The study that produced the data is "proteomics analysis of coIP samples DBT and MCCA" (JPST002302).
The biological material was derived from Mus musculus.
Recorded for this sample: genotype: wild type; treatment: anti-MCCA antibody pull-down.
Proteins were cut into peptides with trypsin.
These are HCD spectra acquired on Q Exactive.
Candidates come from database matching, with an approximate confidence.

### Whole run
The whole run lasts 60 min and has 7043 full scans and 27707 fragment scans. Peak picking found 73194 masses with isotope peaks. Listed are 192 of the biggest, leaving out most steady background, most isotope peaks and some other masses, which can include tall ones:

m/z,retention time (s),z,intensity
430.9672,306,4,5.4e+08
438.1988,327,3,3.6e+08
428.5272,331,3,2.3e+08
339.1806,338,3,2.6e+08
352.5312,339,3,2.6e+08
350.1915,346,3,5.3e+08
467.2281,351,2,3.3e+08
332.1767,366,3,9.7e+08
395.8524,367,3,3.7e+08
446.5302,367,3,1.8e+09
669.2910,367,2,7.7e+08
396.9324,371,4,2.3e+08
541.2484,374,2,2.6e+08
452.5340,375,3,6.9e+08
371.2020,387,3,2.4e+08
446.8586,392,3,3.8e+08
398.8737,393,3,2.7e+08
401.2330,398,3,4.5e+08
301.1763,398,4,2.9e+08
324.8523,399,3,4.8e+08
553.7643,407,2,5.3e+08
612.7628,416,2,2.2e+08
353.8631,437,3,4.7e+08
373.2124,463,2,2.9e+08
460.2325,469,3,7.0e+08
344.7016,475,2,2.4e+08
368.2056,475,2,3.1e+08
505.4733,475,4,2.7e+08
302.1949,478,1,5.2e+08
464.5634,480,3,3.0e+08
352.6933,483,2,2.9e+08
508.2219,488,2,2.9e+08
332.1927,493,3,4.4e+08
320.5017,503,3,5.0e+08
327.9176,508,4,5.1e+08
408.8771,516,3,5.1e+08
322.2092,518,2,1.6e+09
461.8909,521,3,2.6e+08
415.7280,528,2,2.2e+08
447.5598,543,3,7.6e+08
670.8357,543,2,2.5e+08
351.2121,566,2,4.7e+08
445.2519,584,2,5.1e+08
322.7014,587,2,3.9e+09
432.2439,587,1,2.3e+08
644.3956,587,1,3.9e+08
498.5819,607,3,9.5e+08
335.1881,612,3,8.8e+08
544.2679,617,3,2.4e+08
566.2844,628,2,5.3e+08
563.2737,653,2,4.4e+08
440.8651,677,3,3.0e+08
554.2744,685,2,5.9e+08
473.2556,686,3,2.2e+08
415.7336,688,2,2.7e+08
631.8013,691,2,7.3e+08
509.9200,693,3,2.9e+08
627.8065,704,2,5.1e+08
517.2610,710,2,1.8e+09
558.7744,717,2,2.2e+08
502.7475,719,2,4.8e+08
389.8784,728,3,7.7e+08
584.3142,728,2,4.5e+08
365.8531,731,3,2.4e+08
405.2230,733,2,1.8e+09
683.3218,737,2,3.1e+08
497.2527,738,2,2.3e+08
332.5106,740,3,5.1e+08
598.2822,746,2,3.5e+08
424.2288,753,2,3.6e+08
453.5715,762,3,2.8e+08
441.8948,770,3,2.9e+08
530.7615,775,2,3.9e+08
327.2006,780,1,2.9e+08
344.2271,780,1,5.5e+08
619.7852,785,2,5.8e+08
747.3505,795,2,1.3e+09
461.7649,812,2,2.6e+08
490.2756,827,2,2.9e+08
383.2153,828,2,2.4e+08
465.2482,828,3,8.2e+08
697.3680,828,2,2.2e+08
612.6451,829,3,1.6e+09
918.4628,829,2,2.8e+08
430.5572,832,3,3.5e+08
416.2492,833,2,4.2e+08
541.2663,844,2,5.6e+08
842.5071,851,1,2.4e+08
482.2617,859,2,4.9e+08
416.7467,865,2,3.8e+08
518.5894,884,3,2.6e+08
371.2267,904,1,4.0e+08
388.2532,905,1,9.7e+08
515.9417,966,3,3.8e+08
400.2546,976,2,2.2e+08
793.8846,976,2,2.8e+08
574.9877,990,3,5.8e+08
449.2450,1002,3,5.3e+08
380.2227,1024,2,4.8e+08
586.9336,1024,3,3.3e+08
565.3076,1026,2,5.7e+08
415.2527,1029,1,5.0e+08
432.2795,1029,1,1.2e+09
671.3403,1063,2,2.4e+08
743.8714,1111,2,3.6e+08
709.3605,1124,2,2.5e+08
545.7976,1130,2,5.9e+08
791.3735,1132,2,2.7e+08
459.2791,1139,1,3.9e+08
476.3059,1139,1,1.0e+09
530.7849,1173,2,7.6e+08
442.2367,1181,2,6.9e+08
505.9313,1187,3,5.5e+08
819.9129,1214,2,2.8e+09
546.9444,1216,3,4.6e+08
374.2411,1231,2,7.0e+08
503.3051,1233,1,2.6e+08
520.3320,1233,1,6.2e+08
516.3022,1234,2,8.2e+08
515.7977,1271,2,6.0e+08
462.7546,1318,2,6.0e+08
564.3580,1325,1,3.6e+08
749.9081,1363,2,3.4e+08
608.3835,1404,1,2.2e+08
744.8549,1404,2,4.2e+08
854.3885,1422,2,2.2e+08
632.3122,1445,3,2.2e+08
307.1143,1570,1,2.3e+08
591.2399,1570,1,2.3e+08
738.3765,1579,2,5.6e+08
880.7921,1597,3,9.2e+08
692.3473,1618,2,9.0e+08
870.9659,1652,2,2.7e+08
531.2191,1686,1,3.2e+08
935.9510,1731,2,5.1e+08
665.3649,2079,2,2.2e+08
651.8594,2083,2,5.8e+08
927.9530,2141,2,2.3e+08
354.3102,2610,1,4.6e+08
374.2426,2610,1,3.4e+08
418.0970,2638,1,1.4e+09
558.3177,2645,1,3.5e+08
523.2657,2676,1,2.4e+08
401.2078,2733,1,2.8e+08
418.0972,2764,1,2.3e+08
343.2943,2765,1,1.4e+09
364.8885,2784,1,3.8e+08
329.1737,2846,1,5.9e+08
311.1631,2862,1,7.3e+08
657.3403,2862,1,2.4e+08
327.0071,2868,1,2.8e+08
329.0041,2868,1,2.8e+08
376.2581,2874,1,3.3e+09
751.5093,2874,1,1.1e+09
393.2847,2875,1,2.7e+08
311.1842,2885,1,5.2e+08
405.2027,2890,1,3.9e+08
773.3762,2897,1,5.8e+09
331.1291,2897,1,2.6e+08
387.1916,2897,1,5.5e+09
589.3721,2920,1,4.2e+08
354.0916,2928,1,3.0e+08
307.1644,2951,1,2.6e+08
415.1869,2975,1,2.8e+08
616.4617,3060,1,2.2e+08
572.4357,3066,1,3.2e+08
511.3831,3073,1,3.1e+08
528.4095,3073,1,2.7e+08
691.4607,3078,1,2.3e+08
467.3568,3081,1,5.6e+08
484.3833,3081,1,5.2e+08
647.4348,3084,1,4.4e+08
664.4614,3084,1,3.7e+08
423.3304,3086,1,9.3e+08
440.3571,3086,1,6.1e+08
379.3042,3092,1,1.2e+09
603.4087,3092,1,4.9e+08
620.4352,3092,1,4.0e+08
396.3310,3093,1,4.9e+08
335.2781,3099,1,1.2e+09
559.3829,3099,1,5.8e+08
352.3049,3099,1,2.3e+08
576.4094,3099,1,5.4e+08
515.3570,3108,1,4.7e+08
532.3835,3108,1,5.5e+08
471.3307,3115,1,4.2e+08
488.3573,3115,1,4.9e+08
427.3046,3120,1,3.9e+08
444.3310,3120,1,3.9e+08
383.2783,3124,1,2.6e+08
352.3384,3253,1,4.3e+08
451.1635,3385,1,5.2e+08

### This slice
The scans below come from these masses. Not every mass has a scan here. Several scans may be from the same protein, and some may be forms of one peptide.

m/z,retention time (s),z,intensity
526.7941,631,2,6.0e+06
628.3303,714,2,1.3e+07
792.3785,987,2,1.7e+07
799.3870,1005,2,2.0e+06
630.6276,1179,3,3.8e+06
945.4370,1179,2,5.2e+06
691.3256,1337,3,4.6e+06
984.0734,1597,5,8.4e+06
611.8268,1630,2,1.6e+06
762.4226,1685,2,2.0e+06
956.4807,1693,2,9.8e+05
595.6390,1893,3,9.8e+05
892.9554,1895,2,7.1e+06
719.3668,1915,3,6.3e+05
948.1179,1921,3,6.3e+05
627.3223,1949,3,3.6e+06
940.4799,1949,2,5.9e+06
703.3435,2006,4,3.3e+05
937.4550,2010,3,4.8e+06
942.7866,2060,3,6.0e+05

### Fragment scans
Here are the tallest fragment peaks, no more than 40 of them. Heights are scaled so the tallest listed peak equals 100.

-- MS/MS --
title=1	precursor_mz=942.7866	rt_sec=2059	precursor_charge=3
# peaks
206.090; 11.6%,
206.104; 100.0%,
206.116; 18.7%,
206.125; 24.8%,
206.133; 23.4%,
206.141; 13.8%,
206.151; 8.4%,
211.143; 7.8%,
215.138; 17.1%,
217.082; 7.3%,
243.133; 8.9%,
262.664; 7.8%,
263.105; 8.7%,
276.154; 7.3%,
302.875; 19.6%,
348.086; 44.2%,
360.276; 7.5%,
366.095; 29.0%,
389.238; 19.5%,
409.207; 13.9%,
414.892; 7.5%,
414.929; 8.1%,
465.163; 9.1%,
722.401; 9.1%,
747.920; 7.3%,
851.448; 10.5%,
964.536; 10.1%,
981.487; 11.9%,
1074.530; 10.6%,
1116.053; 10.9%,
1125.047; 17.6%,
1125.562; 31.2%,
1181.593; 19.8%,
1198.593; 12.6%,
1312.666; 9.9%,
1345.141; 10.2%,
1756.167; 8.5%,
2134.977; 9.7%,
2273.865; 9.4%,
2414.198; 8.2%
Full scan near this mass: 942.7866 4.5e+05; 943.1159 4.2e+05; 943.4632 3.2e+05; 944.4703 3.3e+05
Candidates:
1. DSM[+31.9898]VLTWTRPVDDGGAEIEGYILEK [low, 40%]
Source protein: Titin (Ttn, A2ASS6), if the peptide is right
Annotation: 276.15 -> y2+, 348.09 -> b3-H2O+, 366.10 -> b3+, 389.24 -> y3+, 465.16 -> b4+, 722.40 -> y6+, 851.45 -> y7+, 964.54 -> y8+, 981.49 -> y18++, 1074.53 -> y19++, 1116.05 -> y20-H2O++, 1125.05 -> y20++, 1181.59 -> y21++

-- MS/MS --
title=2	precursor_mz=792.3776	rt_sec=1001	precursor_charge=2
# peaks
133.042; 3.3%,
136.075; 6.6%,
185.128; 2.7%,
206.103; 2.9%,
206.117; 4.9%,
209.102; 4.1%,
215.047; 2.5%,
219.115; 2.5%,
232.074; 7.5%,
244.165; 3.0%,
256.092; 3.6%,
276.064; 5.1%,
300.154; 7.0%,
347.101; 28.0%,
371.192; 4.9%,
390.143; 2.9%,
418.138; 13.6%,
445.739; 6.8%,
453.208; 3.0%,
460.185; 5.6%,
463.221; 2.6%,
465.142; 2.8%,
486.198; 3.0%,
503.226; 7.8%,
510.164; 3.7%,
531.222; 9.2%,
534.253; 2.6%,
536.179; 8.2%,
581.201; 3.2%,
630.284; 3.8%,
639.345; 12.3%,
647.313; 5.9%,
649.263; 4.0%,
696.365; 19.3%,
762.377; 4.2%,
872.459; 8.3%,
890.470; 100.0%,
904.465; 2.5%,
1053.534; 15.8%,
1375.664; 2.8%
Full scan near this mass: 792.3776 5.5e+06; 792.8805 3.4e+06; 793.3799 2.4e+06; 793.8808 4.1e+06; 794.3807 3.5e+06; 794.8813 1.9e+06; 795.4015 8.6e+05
Candidates:
1. AC[+57.0215]DALYPPGPPSNPK [high, 99%]
Source protein: Titin (Ttn, A2ASS6)
Annotation: 133.04 -> Imm-C(cam), 136.08 -> Imm-Y, 185.13 -> int(AL), 232.07 -> b2+, 244.17 -> y2+, 276.06 -> int(C[+57.0215]D), 300.15 -> int(DAL), 347.10 -> b3+, 390.14 -> a4+, 418.14 -> b4+, 445.74 -> y9++, 460.19 -> int(C[+57.0215]DAL), 463.22 -> int(DALY), 503.23 -> a5+, 531.22 -> b5+, 639.35 -> y6+, 696.37 -> y7+, 872.46 -> y9-H2O+, 890.47 -> y9+, 1053.53 -> y10+

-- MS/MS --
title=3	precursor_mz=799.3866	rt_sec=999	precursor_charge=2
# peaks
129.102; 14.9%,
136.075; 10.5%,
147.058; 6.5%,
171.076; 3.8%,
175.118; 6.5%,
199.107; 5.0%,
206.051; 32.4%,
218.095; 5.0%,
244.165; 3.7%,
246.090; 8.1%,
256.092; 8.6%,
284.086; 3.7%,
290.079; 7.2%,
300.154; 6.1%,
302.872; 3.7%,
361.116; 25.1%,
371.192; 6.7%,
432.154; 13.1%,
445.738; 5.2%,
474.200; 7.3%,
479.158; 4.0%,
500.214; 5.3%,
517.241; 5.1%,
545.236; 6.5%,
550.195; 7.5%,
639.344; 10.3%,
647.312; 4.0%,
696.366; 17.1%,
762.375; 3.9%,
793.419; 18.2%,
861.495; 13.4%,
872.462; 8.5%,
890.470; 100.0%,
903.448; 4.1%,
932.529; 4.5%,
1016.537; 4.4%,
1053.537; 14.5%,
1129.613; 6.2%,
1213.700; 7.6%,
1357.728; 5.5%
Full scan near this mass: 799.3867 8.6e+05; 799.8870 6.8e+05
Against scan 2, this peptide measures about 14.02 Da heavier. Recurring here: that scan's y2+, y6+, y7+, y9+, y9++ and y10+. Shifted by that mass: that scan's b2+ to 246.09, b3+ to 361.12, b4+ to 432.15, b5+ to 545.24.
Candidates:
1. AC[+71.0371]DALYPPGPPSNPK [medium, 75%]
Source protein: Titin (Ttn, A2ASS6), if the peptide is right
Annotation: 129.10 -> y1-H2O+, 136.08 -> Imm-Y, 218.10 -> a2+, 244.17 -> y2+, 246.09 -> b2+, 290.08 -> int(C[+71.0371]D), 300.15 -> int(DAL), 361.12 -> b3+, 432.15 -> b4+, 445.74 -> y9++, 474.20 -> int(C[+71.0371]DAL), 517.24 -> a5+, 545.24 -> b5+, 639.34 -> y6+, 696.37 -> y7+, 793.42 -> y8+, 872.46 -> y9-H2O+, 890.47 -> y9+, 1053.54 -> y10+

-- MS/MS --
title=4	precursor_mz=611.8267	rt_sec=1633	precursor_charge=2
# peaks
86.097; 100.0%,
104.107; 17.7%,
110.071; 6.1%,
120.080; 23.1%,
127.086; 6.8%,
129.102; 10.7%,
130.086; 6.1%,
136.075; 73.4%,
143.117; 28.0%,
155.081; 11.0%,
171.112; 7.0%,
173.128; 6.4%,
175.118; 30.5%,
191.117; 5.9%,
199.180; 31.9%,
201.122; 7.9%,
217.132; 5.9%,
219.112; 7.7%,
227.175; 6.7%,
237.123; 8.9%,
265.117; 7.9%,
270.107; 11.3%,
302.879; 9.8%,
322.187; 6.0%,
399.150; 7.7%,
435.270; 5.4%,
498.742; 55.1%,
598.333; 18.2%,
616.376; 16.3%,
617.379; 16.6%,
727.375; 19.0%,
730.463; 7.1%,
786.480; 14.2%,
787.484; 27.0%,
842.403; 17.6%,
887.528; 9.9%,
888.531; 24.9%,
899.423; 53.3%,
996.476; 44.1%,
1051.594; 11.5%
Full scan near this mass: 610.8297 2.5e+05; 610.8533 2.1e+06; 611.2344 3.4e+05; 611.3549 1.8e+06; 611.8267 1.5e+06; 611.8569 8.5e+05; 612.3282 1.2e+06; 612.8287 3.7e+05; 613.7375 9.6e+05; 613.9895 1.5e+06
Candidates:
1. LLPGN[+0.9840]EYIFR [high, 99%]
Source protein: Titin (Ttn, A2ASS6)
Annotation: 86.10 -> Imm-L/I, 120.08 -> Imm-F, 127.09 -> int(PG-CO), 136.08 -> Imm-Y, 155.08 -> int(PG), 175.12 -> y1+, 199.18 -> a2+, 227.18 -> b2+, 270.11 -> int(PGN[+0.9840]), 322.19 -> y2+, 399.15 -> int(PGN[+0.9840]E), 435.27 -> y3+, 498.74 -> y8++, 598.33 -> y4+, 727.38 -> y5+, 842.40 -> y6+, 899.42 -> y7+, 996.48 -> y8+

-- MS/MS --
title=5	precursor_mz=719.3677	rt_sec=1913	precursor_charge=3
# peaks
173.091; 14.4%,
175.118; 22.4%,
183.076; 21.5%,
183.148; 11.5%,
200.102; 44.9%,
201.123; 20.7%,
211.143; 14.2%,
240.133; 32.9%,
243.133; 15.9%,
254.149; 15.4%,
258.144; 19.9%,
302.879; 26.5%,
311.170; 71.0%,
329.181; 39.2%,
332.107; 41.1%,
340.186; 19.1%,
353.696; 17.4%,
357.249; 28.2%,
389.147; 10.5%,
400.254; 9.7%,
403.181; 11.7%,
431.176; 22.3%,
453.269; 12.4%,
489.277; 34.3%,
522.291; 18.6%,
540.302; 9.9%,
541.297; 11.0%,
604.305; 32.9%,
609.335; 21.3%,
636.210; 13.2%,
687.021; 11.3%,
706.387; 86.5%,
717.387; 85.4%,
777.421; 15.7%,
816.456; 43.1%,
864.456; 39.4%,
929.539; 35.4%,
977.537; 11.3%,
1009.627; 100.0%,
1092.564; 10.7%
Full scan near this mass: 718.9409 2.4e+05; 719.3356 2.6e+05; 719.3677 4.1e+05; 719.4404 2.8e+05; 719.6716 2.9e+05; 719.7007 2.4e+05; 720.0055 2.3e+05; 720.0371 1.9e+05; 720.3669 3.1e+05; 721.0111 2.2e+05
Candidates:
1. AQIEVTSSYTM[+15.9949]LVIDNVTR [fairly high, 90%]
Source protein: Titin (Ttn, A2ASS6)
Annotation: 175.12 -> y1+, 183.08 -> b2-NH3+, 200.10 -> b2+, 489.28 -> y4+, 541.30 -> b5+, 604.31 -> y5+, 717.39 -> y6+, 816.46 -> y7+, 929.54 -> y8+
Another precursor seems to contribute: GVTAVPLEISLPLK, charge 2, m/z 718.94; its peaks: 258.14 -> b3+, 329.18 -> b4+, 357.25 -> y3+, 1009.63 -> y9+

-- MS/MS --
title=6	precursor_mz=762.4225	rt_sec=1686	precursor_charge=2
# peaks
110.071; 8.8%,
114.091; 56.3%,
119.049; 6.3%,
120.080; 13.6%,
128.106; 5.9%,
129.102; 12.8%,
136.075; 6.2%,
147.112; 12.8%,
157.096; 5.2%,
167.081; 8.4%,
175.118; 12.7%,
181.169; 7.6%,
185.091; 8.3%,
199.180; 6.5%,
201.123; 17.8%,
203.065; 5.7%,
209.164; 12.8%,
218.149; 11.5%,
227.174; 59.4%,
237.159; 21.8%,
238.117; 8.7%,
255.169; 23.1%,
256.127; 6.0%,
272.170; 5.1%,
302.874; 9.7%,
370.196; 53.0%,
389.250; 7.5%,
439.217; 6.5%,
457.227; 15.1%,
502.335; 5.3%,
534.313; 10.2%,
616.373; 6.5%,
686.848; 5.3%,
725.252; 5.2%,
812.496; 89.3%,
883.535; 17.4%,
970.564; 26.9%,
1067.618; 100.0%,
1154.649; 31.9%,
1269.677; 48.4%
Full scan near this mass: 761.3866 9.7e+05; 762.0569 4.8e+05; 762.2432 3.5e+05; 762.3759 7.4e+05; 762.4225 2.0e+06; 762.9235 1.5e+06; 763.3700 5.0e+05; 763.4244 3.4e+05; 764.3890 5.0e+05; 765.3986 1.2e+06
Candidates:
1. [+42.0106]-VLDSPSAPVNLTIR [fairly high, 85%]
Source protein: Titin (Ttn, A2ASS6)
Annotation: 114.09 -> a1+, 157.10 -> int(SP-CO), 167.08 -> int(SP-H2O), 175.12 -> y1+, 185.09 -> int(SP), 203.07 -> int(DS), 227.17 -> a2+, 237.16 -> b2-H2O+, 238.12 -> int(PSA-H2O), 255.17 -> b2+, 256.13 -> int(PSA), 370.20 -> b3+, 389.25 -> y3+, 439.22 -> b4-H2O+, 457.23 -> b4+, 502.34 -> y4+, 534.31 -> y10++, 616.37 -> y5+, 812.50 -> y7+, 883.54 -> y8+, 970.56 -> y9+, 1067.62 -> y10+, 1154.65 -> y11+, 1269.68 -> y12+

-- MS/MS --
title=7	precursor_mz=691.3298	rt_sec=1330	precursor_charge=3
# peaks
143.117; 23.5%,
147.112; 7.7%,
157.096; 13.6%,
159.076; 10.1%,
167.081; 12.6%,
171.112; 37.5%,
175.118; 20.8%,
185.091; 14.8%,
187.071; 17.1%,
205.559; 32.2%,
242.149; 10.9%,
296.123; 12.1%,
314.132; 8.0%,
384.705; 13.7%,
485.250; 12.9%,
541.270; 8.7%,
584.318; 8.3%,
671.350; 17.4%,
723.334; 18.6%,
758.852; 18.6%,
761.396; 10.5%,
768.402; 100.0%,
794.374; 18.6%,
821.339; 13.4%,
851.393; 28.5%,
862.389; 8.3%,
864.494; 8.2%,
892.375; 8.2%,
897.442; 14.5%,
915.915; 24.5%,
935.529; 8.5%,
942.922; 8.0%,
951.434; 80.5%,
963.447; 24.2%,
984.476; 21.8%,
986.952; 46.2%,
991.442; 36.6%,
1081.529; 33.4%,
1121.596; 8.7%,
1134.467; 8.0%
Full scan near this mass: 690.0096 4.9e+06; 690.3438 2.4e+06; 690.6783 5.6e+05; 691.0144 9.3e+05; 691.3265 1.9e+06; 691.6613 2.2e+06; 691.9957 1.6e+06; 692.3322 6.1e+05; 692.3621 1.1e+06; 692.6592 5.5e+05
Candidates:
1. VAAENAAGVGEPSEPSVFYR + a sodium ion in place of a proton (+21.982 Da) (site open) [fairly high, 90%]
Source protein: Titin (Ttn, A2ASS6)
Annotation: 143.12 -> a2+, 157.10 -> int(GV), 167.08 -> int(PS-H2O), 171.11 -> b2+, 175.12 -> y1+, 185.09 -> int(PS), 242.15 -> b3+, 296.12 -> int(PSE-H2O), 314.13 -> int(PSE), 384.71 -> y6++, 485.25 -> y3+, 541.27 -> y9++, 584.32 -> y4+, 671.35 -> y5+, 723.33 -> y13++, 758.85 -> y14++, 768.40 -> y6+, 794.37 -> y15++, 851.39 -> y16++, 897.44 -> y7+, 915.92 -> y17++, 942.92 -> y18-NH3++, 951.43 -> y18++, 963.45 -> a11+, 984.48 -> y8+, 986.95 -> y19++, 991.44 -> b11+, 1081.53 -> y9+

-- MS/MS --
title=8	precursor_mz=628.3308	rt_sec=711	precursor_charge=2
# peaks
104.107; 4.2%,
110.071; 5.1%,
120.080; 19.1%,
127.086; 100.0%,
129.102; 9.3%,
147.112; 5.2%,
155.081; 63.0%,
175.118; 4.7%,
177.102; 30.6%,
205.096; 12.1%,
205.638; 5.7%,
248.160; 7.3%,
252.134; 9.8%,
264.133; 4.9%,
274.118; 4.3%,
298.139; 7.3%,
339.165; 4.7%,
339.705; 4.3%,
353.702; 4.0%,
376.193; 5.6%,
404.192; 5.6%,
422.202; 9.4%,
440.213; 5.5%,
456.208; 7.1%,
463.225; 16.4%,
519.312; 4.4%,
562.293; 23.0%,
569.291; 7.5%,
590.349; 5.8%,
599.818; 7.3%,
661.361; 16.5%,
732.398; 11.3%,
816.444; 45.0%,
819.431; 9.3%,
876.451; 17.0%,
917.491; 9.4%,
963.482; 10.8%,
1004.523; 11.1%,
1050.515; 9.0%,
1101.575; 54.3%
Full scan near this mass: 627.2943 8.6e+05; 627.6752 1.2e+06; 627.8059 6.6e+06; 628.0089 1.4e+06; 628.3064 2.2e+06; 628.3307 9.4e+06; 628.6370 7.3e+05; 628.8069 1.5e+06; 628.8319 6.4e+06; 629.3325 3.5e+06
Candidates:
1. GPPSTPEASAITK [high, 99%]
Source protein: Titin (Ttn, A2ASS6)
Annotation: 127.09 -> a2+, 129.10 -> y1-H2O+, 147.11 -> y1+, 155.08 -> b2+, 248.16 -> y2+, 252.13 -> b3+, 298.14 -> int(PEA), 339.17 -> b4+, 422.20 -> b5-H2O+, 440.21 -> b5+, 456.21 -> int(PEASA), 519.31 -> y5+, 569.29 -> int(PEASAI), 590.35 -> y6+, 599.82 -> y12++, 816.44 -> y8+, 917.49 -> y9+, 1004.52 -> y10+, 1101.58 -> y11+

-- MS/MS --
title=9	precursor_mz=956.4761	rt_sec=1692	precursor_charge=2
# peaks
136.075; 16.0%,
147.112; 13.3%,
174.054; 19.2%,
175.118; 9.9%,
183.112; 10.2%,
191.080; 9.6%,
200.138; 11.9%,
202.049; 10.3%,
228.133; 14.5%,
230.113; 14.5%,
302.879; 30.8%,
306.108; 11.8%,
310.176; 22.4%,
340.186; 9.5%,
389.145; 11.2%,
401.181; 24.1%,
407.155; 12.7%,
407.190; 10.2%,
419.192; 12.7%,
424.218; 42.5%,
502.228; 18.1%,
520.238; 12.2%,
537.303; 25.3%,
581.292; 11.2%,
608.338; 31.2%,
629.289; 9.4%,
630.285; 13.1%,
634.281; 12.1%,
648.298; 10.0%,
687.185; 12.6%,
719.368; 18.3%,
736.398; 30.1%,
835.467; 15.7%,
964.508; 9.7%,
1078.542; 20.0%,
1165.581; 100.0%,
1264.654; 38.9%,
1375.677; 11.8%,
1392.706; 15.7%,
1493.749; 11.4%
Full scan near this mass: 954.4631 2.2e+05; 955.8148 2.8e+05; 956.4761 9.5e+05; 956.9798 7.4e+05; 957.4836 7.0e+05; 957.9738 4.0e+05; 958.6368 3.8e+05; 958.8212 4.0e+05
Candidates:
1. LSW[+31.9898]TQVSNEVQALNYK [fairly high, 90%]
Source protein: Titin (Ttn, A2ASS6)
Annotation: 136.08 -> Imm-Y, 147.11 -> y1+, 183.11 -> b2-H2O+, 200.14 -> int(QV-CO), 228.13 -> int(QV), 230.11 -> int(TQ), 306.11 -> int(SW[+31.9898]), 310.18 -> y2+, 389.15 -> int(SW[+31.9898]T-H2O), 401.18 -> b3-H2O+, 407.16 -> int(SW[+31.9898]T), 407.19 -> y3-NH3+, 419.19 -> b3+, 424.22 -> y3+, 502.23 -> b4-H2O+, 520.24 -> b4+, 537.30 -> y4+, 608.34 -> y5+, 630.29 -> b5-H2O+, 648.30 -> b5+, 719.37 -> y6-NH3+, 736.40 -> y6+, 835.47 -> y7+, 964.51 -> y8+, 1078.54 -> y9+, 1165.58 -> y10+, 1264.65 -> y11+, 1375.68 -> y12-NH3+, 1392.71 -> y12+, 1493.75 -> y13+

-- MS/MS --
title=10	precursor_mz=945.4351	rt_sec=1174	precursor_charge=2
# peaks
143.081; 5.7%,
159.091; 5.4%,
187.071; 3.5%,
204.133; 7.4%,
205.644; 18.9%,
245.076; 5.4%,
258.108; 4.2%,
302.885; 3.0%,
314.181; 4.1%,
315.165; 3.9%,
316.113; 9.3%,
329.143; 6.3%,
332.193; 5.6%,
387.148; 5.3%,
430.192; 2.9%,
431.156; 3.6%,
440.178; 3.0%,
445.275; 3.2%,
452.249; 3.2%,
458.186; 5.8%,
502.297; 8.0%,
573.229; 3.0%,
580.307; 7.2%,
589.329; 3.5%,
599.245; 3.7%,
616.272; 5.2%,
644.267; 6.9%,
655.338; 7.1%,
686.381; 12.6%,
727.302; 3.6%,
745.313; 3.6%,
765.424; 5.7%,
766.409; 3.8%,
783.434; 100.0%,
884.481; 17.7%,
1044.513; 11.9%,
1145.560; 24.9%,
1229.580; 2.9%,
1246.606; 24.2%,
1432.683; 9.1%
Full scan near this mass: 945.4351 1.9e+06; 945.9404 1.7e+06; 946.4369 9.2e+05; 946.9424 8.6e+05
Candidates:
1. AAADEWTTC[+57.0215]TPPSGLQGK [high, 99%]
Source protein: Titin (Ttn, A2ASS6)
Annotation: 143.08 -> b2+, 159.09 -> Imm-W, 187.07 -> int(AD), 204.13 -> y2+, 245.08 -> int(DE), 258.11 -> int(AAD), 314.18 -> y3-H2O+, 315.17 -> y3-NH3+, 316.11 -> int(ADE), 329.14 -> b4+, 332.19 -> y3+, 387.15 -> int(AADE), 430.19 -> a5+, 431.16 -> int(DEW), 440.18 -> b5-H2O+, 445.28 -> y4+, 452.25 -> int(PPSGL), 458.19 -> b5+, 502.30 -> y5+, 580.31 -> int(PPSGLQ), 589.33 -> y6+, 616.27 -> a6+, 644.27 -> b6+, 686.38 -> y7+, 727.30 -> b7-H2O+, 745.31 -> b7+, 765.42 -> y8-H2O+, 766.41 -> y8-NH3+, 783.43 -> y8+, 884.48 -> y9+, 1044.51 -> y10+, 1145.56 -> y11+, 1229.58 -> y12-NH3+, 1246.61 -> y12+, 1432.68 -> y13+

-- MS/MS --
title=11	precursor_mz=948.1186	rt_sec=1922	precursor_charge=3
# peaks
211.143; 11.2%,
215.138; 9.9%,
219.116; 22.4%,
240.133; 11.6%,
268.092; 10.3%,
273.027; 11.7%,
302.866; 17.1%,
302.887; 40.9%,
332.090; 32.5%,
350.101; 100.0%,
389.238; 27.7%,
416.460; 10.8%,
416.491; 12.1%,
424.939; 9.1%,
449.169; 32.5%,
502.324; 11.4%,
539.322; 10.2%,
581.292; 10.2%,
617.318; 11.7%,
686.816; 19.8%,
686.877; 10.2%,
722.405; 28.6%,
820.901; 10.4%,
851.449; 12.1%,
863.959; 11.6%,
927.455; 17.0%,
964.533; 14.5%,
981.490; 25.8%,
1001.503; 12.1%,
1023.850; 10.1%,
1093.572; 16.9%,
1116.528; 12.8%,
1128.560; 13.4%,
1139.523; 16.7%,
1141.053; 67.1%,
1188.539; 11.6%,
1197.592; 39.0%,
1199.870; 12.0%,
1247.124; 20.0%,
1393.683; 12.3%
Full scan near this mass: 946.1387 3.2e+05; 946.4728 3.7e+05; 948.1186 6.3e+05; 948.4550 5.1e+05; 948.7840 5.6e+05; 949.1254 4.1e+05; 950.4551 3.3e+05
Candidates:
1. DSM[+15.9949]VLTW[+31.9898]TRPVDDGGAEIEGYILEK [low, 40%]
Source protein: Titin (Ttn, A2ASS6), if the peptide is right
Annotation: 215.14 -> int(LT), 332.09 -> b3-H2O+, 350.10 -> b3+, 389.24 -> y3+, 449.17 -> b4+, 502.32 -> y4+, 722.41 -> y6+, 851.45 -> y7+, 964.53 -> y8+, 981.49 -> y18++, 1093.57 -> y9+, 1141.05 -> y20++, 1197.59 -> y21++, 1247.12 -> y22++, 1393.68 -> y13+

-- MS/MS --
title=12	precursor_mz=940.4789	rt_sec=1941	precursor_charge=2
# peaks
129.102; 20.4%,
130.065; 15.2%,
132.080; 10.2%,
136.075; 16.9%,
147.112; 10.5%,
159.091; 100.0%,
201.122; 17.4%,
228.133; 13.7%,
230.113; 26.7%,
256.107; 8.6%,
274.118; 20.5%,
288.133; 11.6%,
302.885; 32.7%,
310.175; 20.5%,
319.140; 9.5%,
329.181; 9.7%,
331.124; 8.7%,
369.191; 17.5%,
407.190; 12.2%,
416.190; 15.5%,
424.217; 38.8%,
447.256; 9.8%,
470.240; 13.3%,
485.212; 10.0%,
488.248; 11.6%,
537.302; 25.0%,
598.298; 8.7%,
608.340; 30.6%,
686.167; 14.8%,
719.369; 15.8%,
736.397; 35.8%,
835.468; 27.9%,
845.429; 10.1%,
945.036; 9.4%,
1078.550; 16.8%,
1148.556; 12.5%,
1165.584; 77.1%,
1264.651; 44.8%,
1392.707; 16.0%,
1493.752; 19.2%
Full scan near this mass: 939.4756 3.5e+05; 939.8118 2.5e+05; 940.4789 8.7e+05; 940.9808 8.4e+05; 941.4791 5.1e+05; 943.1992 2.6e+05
Relative to scan 9, the neutral mass is about 31.99 Da lighter. The peaks in common include that scan's y5+, y6+, y7+, y9+, y10+, y11+, y12+ and y13+. Moved by the same mass: scan 9's b4+ to 488.25.
Candidates:
1. LSWTQVSNEVQALNYK [high, 99%]
Source protein: Titin (Ttn, A2ASS6)
Annotation: 129.10 -> y1-H2O+, 136.08 -> Imm-Y, 147.11 -> y1+, 159.09 -> Imm-W, 201.12 -> b2+, 228.13 -> int(QV), 230.11 -> int(TQ), 256.11 -> int(SW-H2O), 274.12 -> int(SW), 288.13 -> int(WT), 310.18 -> y2+, 329.18 -> int(TQV), 331.12 -> int(SNE), 369.19 -> b3-H2O+, 407.19 -> y3-NH3+, 416.19 -> int(WTQ), 424.22 -> y3+, 470.24 -> b4-H2O+, 488.25 -> b4+, 537.30 -> y4+, 598.30 -> b5-H2O+, 608.34 -> y5+, 719.37 -> y6-NH3+, 736.40 -> y6+, 835.47 -> y7+, 1078.55 -> y9+, 1148.56 -> y10-NH3+, 1165.58 -> y10+, 1264.65 -> y11+, 1392.71 -> y12+, 1493.75 -> y13+

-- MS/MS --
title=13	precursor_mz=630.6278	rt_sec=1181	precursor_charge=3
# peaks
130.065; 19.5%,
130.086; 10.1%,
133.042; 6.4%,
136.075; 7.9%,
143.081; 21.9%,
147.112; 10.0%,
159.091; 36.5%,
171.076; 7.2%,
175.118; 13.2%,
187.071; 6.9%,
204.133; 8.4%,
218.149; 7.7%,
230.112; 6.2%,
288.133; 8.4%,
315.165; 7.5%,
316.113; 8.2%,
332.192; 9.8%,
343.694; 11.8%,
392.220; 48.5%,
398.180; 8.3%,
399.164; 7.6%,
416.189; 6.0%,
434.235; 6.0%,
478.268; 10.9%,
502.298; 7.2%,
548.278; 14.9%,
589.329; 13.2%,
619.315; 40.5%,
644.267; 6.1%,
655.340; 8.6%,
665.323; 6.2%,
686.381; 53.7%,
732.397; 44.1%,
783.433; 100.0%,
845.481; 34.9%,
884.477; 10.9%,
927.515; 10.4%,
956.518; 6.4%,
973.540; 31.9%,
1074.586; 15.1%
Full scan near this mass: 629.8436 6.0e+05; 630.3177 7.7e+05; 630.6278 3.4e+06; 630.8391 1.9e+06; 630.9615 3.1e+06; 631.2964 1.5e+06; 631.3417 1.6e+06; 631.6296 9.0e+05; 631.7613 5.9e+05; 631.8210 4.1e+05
Same neutral mass as scan 10, in a different charge state and at about the same time. Recurring here: scan 10's b6+, y2+, y3+, y5+, y6+, y7+, y8+ and y9+.
Candidates:
1. AAADEWTTC[+57.0215]TPPSGLQGK [high, 99%]
Source protein: Titin (Ttn, A2ASS6)
Annotation: 130.09 -> y1-NH3+, 133.04 -> Imm-C(cam), 143.08 -> b2+, 147.11 -> y1+, 159.09 -> Imm-W, 187.07 -> int(AD), 204.13 -> y2+, 315.17 -> y3-NH3+, 316.11 -> int(ADE), 332.19 -> y3+, 343.69 -> y7++, 392.22 -> y8++, 434.24 -> y9-NH3++, 502.30 -> y5+, 589.33 -> y6+, 644.27 -> b6+, 686.38 -> y7+, 783.43 -> y8+, 884.48 -> y9+
Another precursor seems to contribute: WTQLLANSATR, charge 2, m/z 630.84; its peaks: 175.12 -> y1+, 288.13 -> b2+, 416.19 -> b3+, 548.28 -> y5+, 619.32 -> y6+, 732.40 -> y7+, 845.48 -> y8+, 973.54 -> y9+, 1074.59 -> y10+

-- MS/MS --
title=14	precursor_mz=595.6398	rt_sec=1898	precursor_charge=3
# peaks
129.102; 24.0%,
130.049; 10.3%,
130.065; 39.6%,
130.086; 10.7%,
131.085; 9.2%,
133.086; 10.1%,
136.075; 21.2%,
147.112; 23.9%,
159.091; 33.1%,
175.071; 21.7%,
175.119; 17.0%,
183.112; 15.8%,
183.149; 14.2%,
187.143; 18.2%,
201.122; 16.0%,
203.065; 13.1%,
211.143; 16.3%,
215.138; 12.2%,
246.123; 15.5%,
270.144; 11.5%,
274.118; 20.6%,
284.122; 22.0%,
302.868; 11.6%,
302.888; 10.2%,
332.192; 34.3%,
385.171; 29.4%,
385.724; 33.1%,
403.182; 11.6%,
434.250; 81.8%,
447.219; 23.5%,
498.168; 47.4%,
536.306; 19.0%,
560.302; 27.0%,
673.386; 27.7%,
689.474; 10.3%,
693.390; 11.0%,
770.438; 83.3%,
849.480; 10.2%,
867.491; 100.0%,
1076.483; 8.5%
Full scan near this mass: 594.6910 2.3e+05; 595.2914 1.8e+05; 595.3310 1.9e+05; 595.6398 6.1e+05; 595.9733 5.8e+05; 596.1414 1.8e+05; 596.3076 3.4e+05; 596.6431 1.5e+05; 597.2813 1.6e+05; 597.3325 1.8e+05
Candidates:
1. DSVTLSWEPPLIDGGAK [high, 99%]
Source protein: Titin (Ttn, A2ASS6)
Annotation: 129.10 -> y1-H2O+, 130.09 -> y1-NH3+, 147.11 -> y1+, 159.09 -> Imm-W, 175.07 -> a2+, 183.15 -> int(PL-CO), 187.14 -> int(TL-CO), 201.12 -> y2-NH3+, 203.07 -> b2+, 211.14 -> int(PL), 215.14 -> int(TL), 246.12 -> int(SW-CO), 274.12 -> int(SW), 284.12 -> b3-H2O+, 332.19 -> y4+, 385.17 -> b4-H2O+, 385.72 -> y8++, 403.18 -> b4+, 434.25 -> y9++, 447.22 -> y5+, 536.31 -> int(PPLID), 560.30 -> y6+, 673.39 -> y7+, 770.44 -> y8+, 849.48 -> y9-H2O+, 867.49 -> y9+

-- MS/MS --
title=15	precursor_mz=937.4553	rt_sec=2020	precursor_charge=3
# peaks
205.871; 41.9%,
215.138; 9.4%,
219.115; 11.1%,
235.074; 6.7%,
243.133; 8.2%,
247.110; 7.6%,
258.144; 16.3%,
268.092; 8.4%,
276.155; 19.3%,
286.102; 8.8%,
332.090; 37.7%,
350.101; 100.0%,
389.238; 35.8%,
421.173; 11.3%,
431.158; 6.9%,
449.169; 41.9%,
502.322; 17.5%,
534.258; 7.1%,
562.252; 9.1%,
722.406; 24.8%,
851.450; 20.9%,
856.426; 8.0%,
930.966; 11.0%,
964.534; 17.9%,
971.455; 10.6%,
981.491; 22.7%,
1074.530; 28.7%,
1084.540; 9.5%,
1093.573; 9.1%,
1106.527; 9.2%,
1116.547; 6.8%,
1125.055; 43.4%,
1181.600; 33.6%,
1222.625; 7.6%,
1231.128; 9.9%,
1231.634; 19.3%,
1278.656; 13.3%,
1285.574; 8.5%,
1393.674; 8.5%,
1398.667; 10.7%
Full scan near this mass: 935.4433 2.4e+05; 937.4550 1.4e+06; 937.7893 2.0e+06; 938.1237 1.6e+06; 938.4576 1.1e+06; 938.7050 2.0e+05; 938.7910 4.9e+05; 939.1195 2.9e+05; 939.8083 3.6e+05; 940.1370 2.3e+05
Candidates:
1. DSM[+15.9949]VLTWTRPVDDGGAEIEGYILEK [high, 99%]
Source protein: Titin (Ttn, A2ASS6)
Annotation: 215.14 -> int(LT), 219.12 -> int(M[+15.9949]V-CO), 235.07 -> int(SM[+15.9949]), 243.13 -> int(EI), 247.11 -> int(M[+15.9949]V), 258.14 -> y2-H2O+, 276.16 -> y2+, 286.10 -> b3-CH4SO+, 332.09 -> b3-H2O+, 350.10 -> b3+, 389.24 -> y3+, 421.17 -> a4+, 431.16 -> b4-H2O+, 449.17 -> b4+, 502.32 -> y4+, 534.26 -> a5+, 562.25 -> b5+, 722.41 -> y6+, 851.45 -> y7+, 930.97 -> y17++, 964.53 -> y8+, 971.46 -> b18-H2O++, 981.49 -> y18++, 1074.53 -> y19++, 1093.57 -> y9+, 1106.53 -> b9+, 1116.55 -> y20-NH3++, 1125.06 -> y20++, 1181.60 -> y21++, 1222.63 -> y22-NH3++, 1231.13 -> y22++, 1231.63 -> y22++ 13C, 1278.66 -> y12+, 1393.67 -> y13+

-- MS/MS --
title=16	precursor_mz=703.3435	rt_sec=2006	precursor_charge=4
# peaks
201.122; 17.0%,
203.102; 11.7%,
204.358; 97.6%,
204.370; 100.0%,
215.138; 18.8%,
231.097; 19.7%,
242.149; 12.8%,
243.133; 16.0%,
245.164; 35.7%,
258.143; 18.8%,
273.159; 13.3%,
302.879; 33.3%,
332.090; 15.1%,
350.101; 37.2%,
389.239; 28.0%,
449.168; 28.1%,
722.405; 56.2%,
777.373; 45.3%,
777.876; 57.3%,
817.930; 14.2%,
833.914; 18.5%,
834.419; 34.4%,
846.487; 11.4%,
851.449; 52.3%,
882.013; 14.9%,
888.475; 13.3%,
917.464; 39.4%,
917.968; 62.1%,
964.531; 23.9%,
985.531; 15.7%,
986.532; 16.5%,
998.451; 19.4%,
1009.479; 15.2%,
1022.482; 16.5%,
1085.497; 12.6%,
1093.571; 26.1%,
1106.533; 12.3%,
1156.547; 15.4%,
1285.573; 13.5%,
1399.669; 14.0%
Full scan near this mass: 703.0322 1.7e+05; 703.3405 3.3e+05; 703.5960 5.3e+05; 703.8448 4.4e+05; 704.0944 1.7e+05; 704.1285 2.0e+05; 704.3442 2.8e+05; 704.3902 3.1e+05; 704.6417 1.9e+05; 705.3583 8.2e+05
Same neutral mass as scan 15, in a different charge state and at about the same time. The peaks in common include scan 15's b3+, b4+, b9+, y3+, y6+, y7+, y8+ and y9+.
Candidates:
1. DSM[+15.9949]VLTWTRPVDDGGAEIEGYILEK [fairly high, 90%]
Source protein: Titin (Ttn, A2ASS6)
Annotation: 258.14 -> y2-H2O+, 332.09 -> b3-H2O+, 350.10 -> b3+, 389.24 -> y3+, 449.17 -> b4+, 722.41 -> y6+, 834.42 -> y7-NH3+, 851.45 -> y7+, 964.53 -> y8+, 1093.57 -> y9+, 1106.53 -> b9+, 1399.67 -> b12-H2O+

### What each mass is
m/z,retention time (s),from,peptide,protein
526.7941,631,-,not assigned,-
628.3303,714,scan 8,GPPSTPEASAITK,Ttn
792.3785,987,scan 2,AC[+57.0215]DALYPPGPPSNPK,Ttn
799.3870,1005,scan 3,AC[+71.0371]DALYPPGPPSNPK (uncertain),"Ttn, if the peptide is right"
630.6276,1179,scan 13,AAADEWTTC[+57.0215]TPPSGLQGK,Ttn
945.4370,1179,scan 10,AAADEWTTC[+57.0215]TPPSGLQGK,Ttn
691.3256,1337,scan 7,VAAENAAGVGEPSEPSVFYR with a sodium ion in place of a proton (+21.982 Da); the site is not settled,Ttn
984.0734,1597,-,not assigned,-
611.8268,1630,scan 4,LLPGN[+0.9840]EYIFR,Ttn
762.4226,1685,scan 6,[+42.0106]-VLDSPSAPVNLTIR,Ttn
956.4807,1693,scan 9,LSW[+31.9898]TQVSNEVQALNYK,Ttn
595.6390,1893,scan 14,DSVTLSWEPPLIDGGAK,Ttn
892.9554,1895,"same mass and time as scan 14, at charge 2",DSVTLSWEPPLIDGGAK,Ttn
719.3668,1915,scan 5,AQIEVTSSYTM[+15.9949]LVIDNVTR,Ttn
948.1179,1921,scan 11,DSM[+15.9949]VLTW[+31.9898]TRPVDDGGAEIEGYILEK (only a guess),"Ttn, if the peptide is right"
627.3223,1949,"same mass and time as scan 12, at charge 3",LSWTQVSNEVQALNYK,Ttn
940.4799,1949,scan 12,LSWTQVSNEVQALNYK,Ttn
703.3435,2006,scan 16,DSM[+15.9949]VLTWTRPVDDGGAEIEGYILEK,Ttn
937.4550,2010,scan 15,DSM[+15.9949]VLTWTRPVDDGGAEIEGYILEK,Ttn
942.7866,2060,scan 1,DSM[+31.9898]VLTWTRPVDDGGAEIEGYILEK (only a guess),"Ttn, if the peptide is right"

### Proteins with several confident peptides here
- Scans 2, 4, 5, 6, 7, 8, 9, 10, 12, 13, 14, 15 and 16: 10 peptides of Titin (Ttn, A2ASS6). These scans cover residues 26636-26651, 26655-26664, 26692-26729, 26765-26799, 26833-26850, 26941-26959, 26984-26997 and 27002-27018 of its 35213 residues. Scans 1, 3 and 11 may belong here too.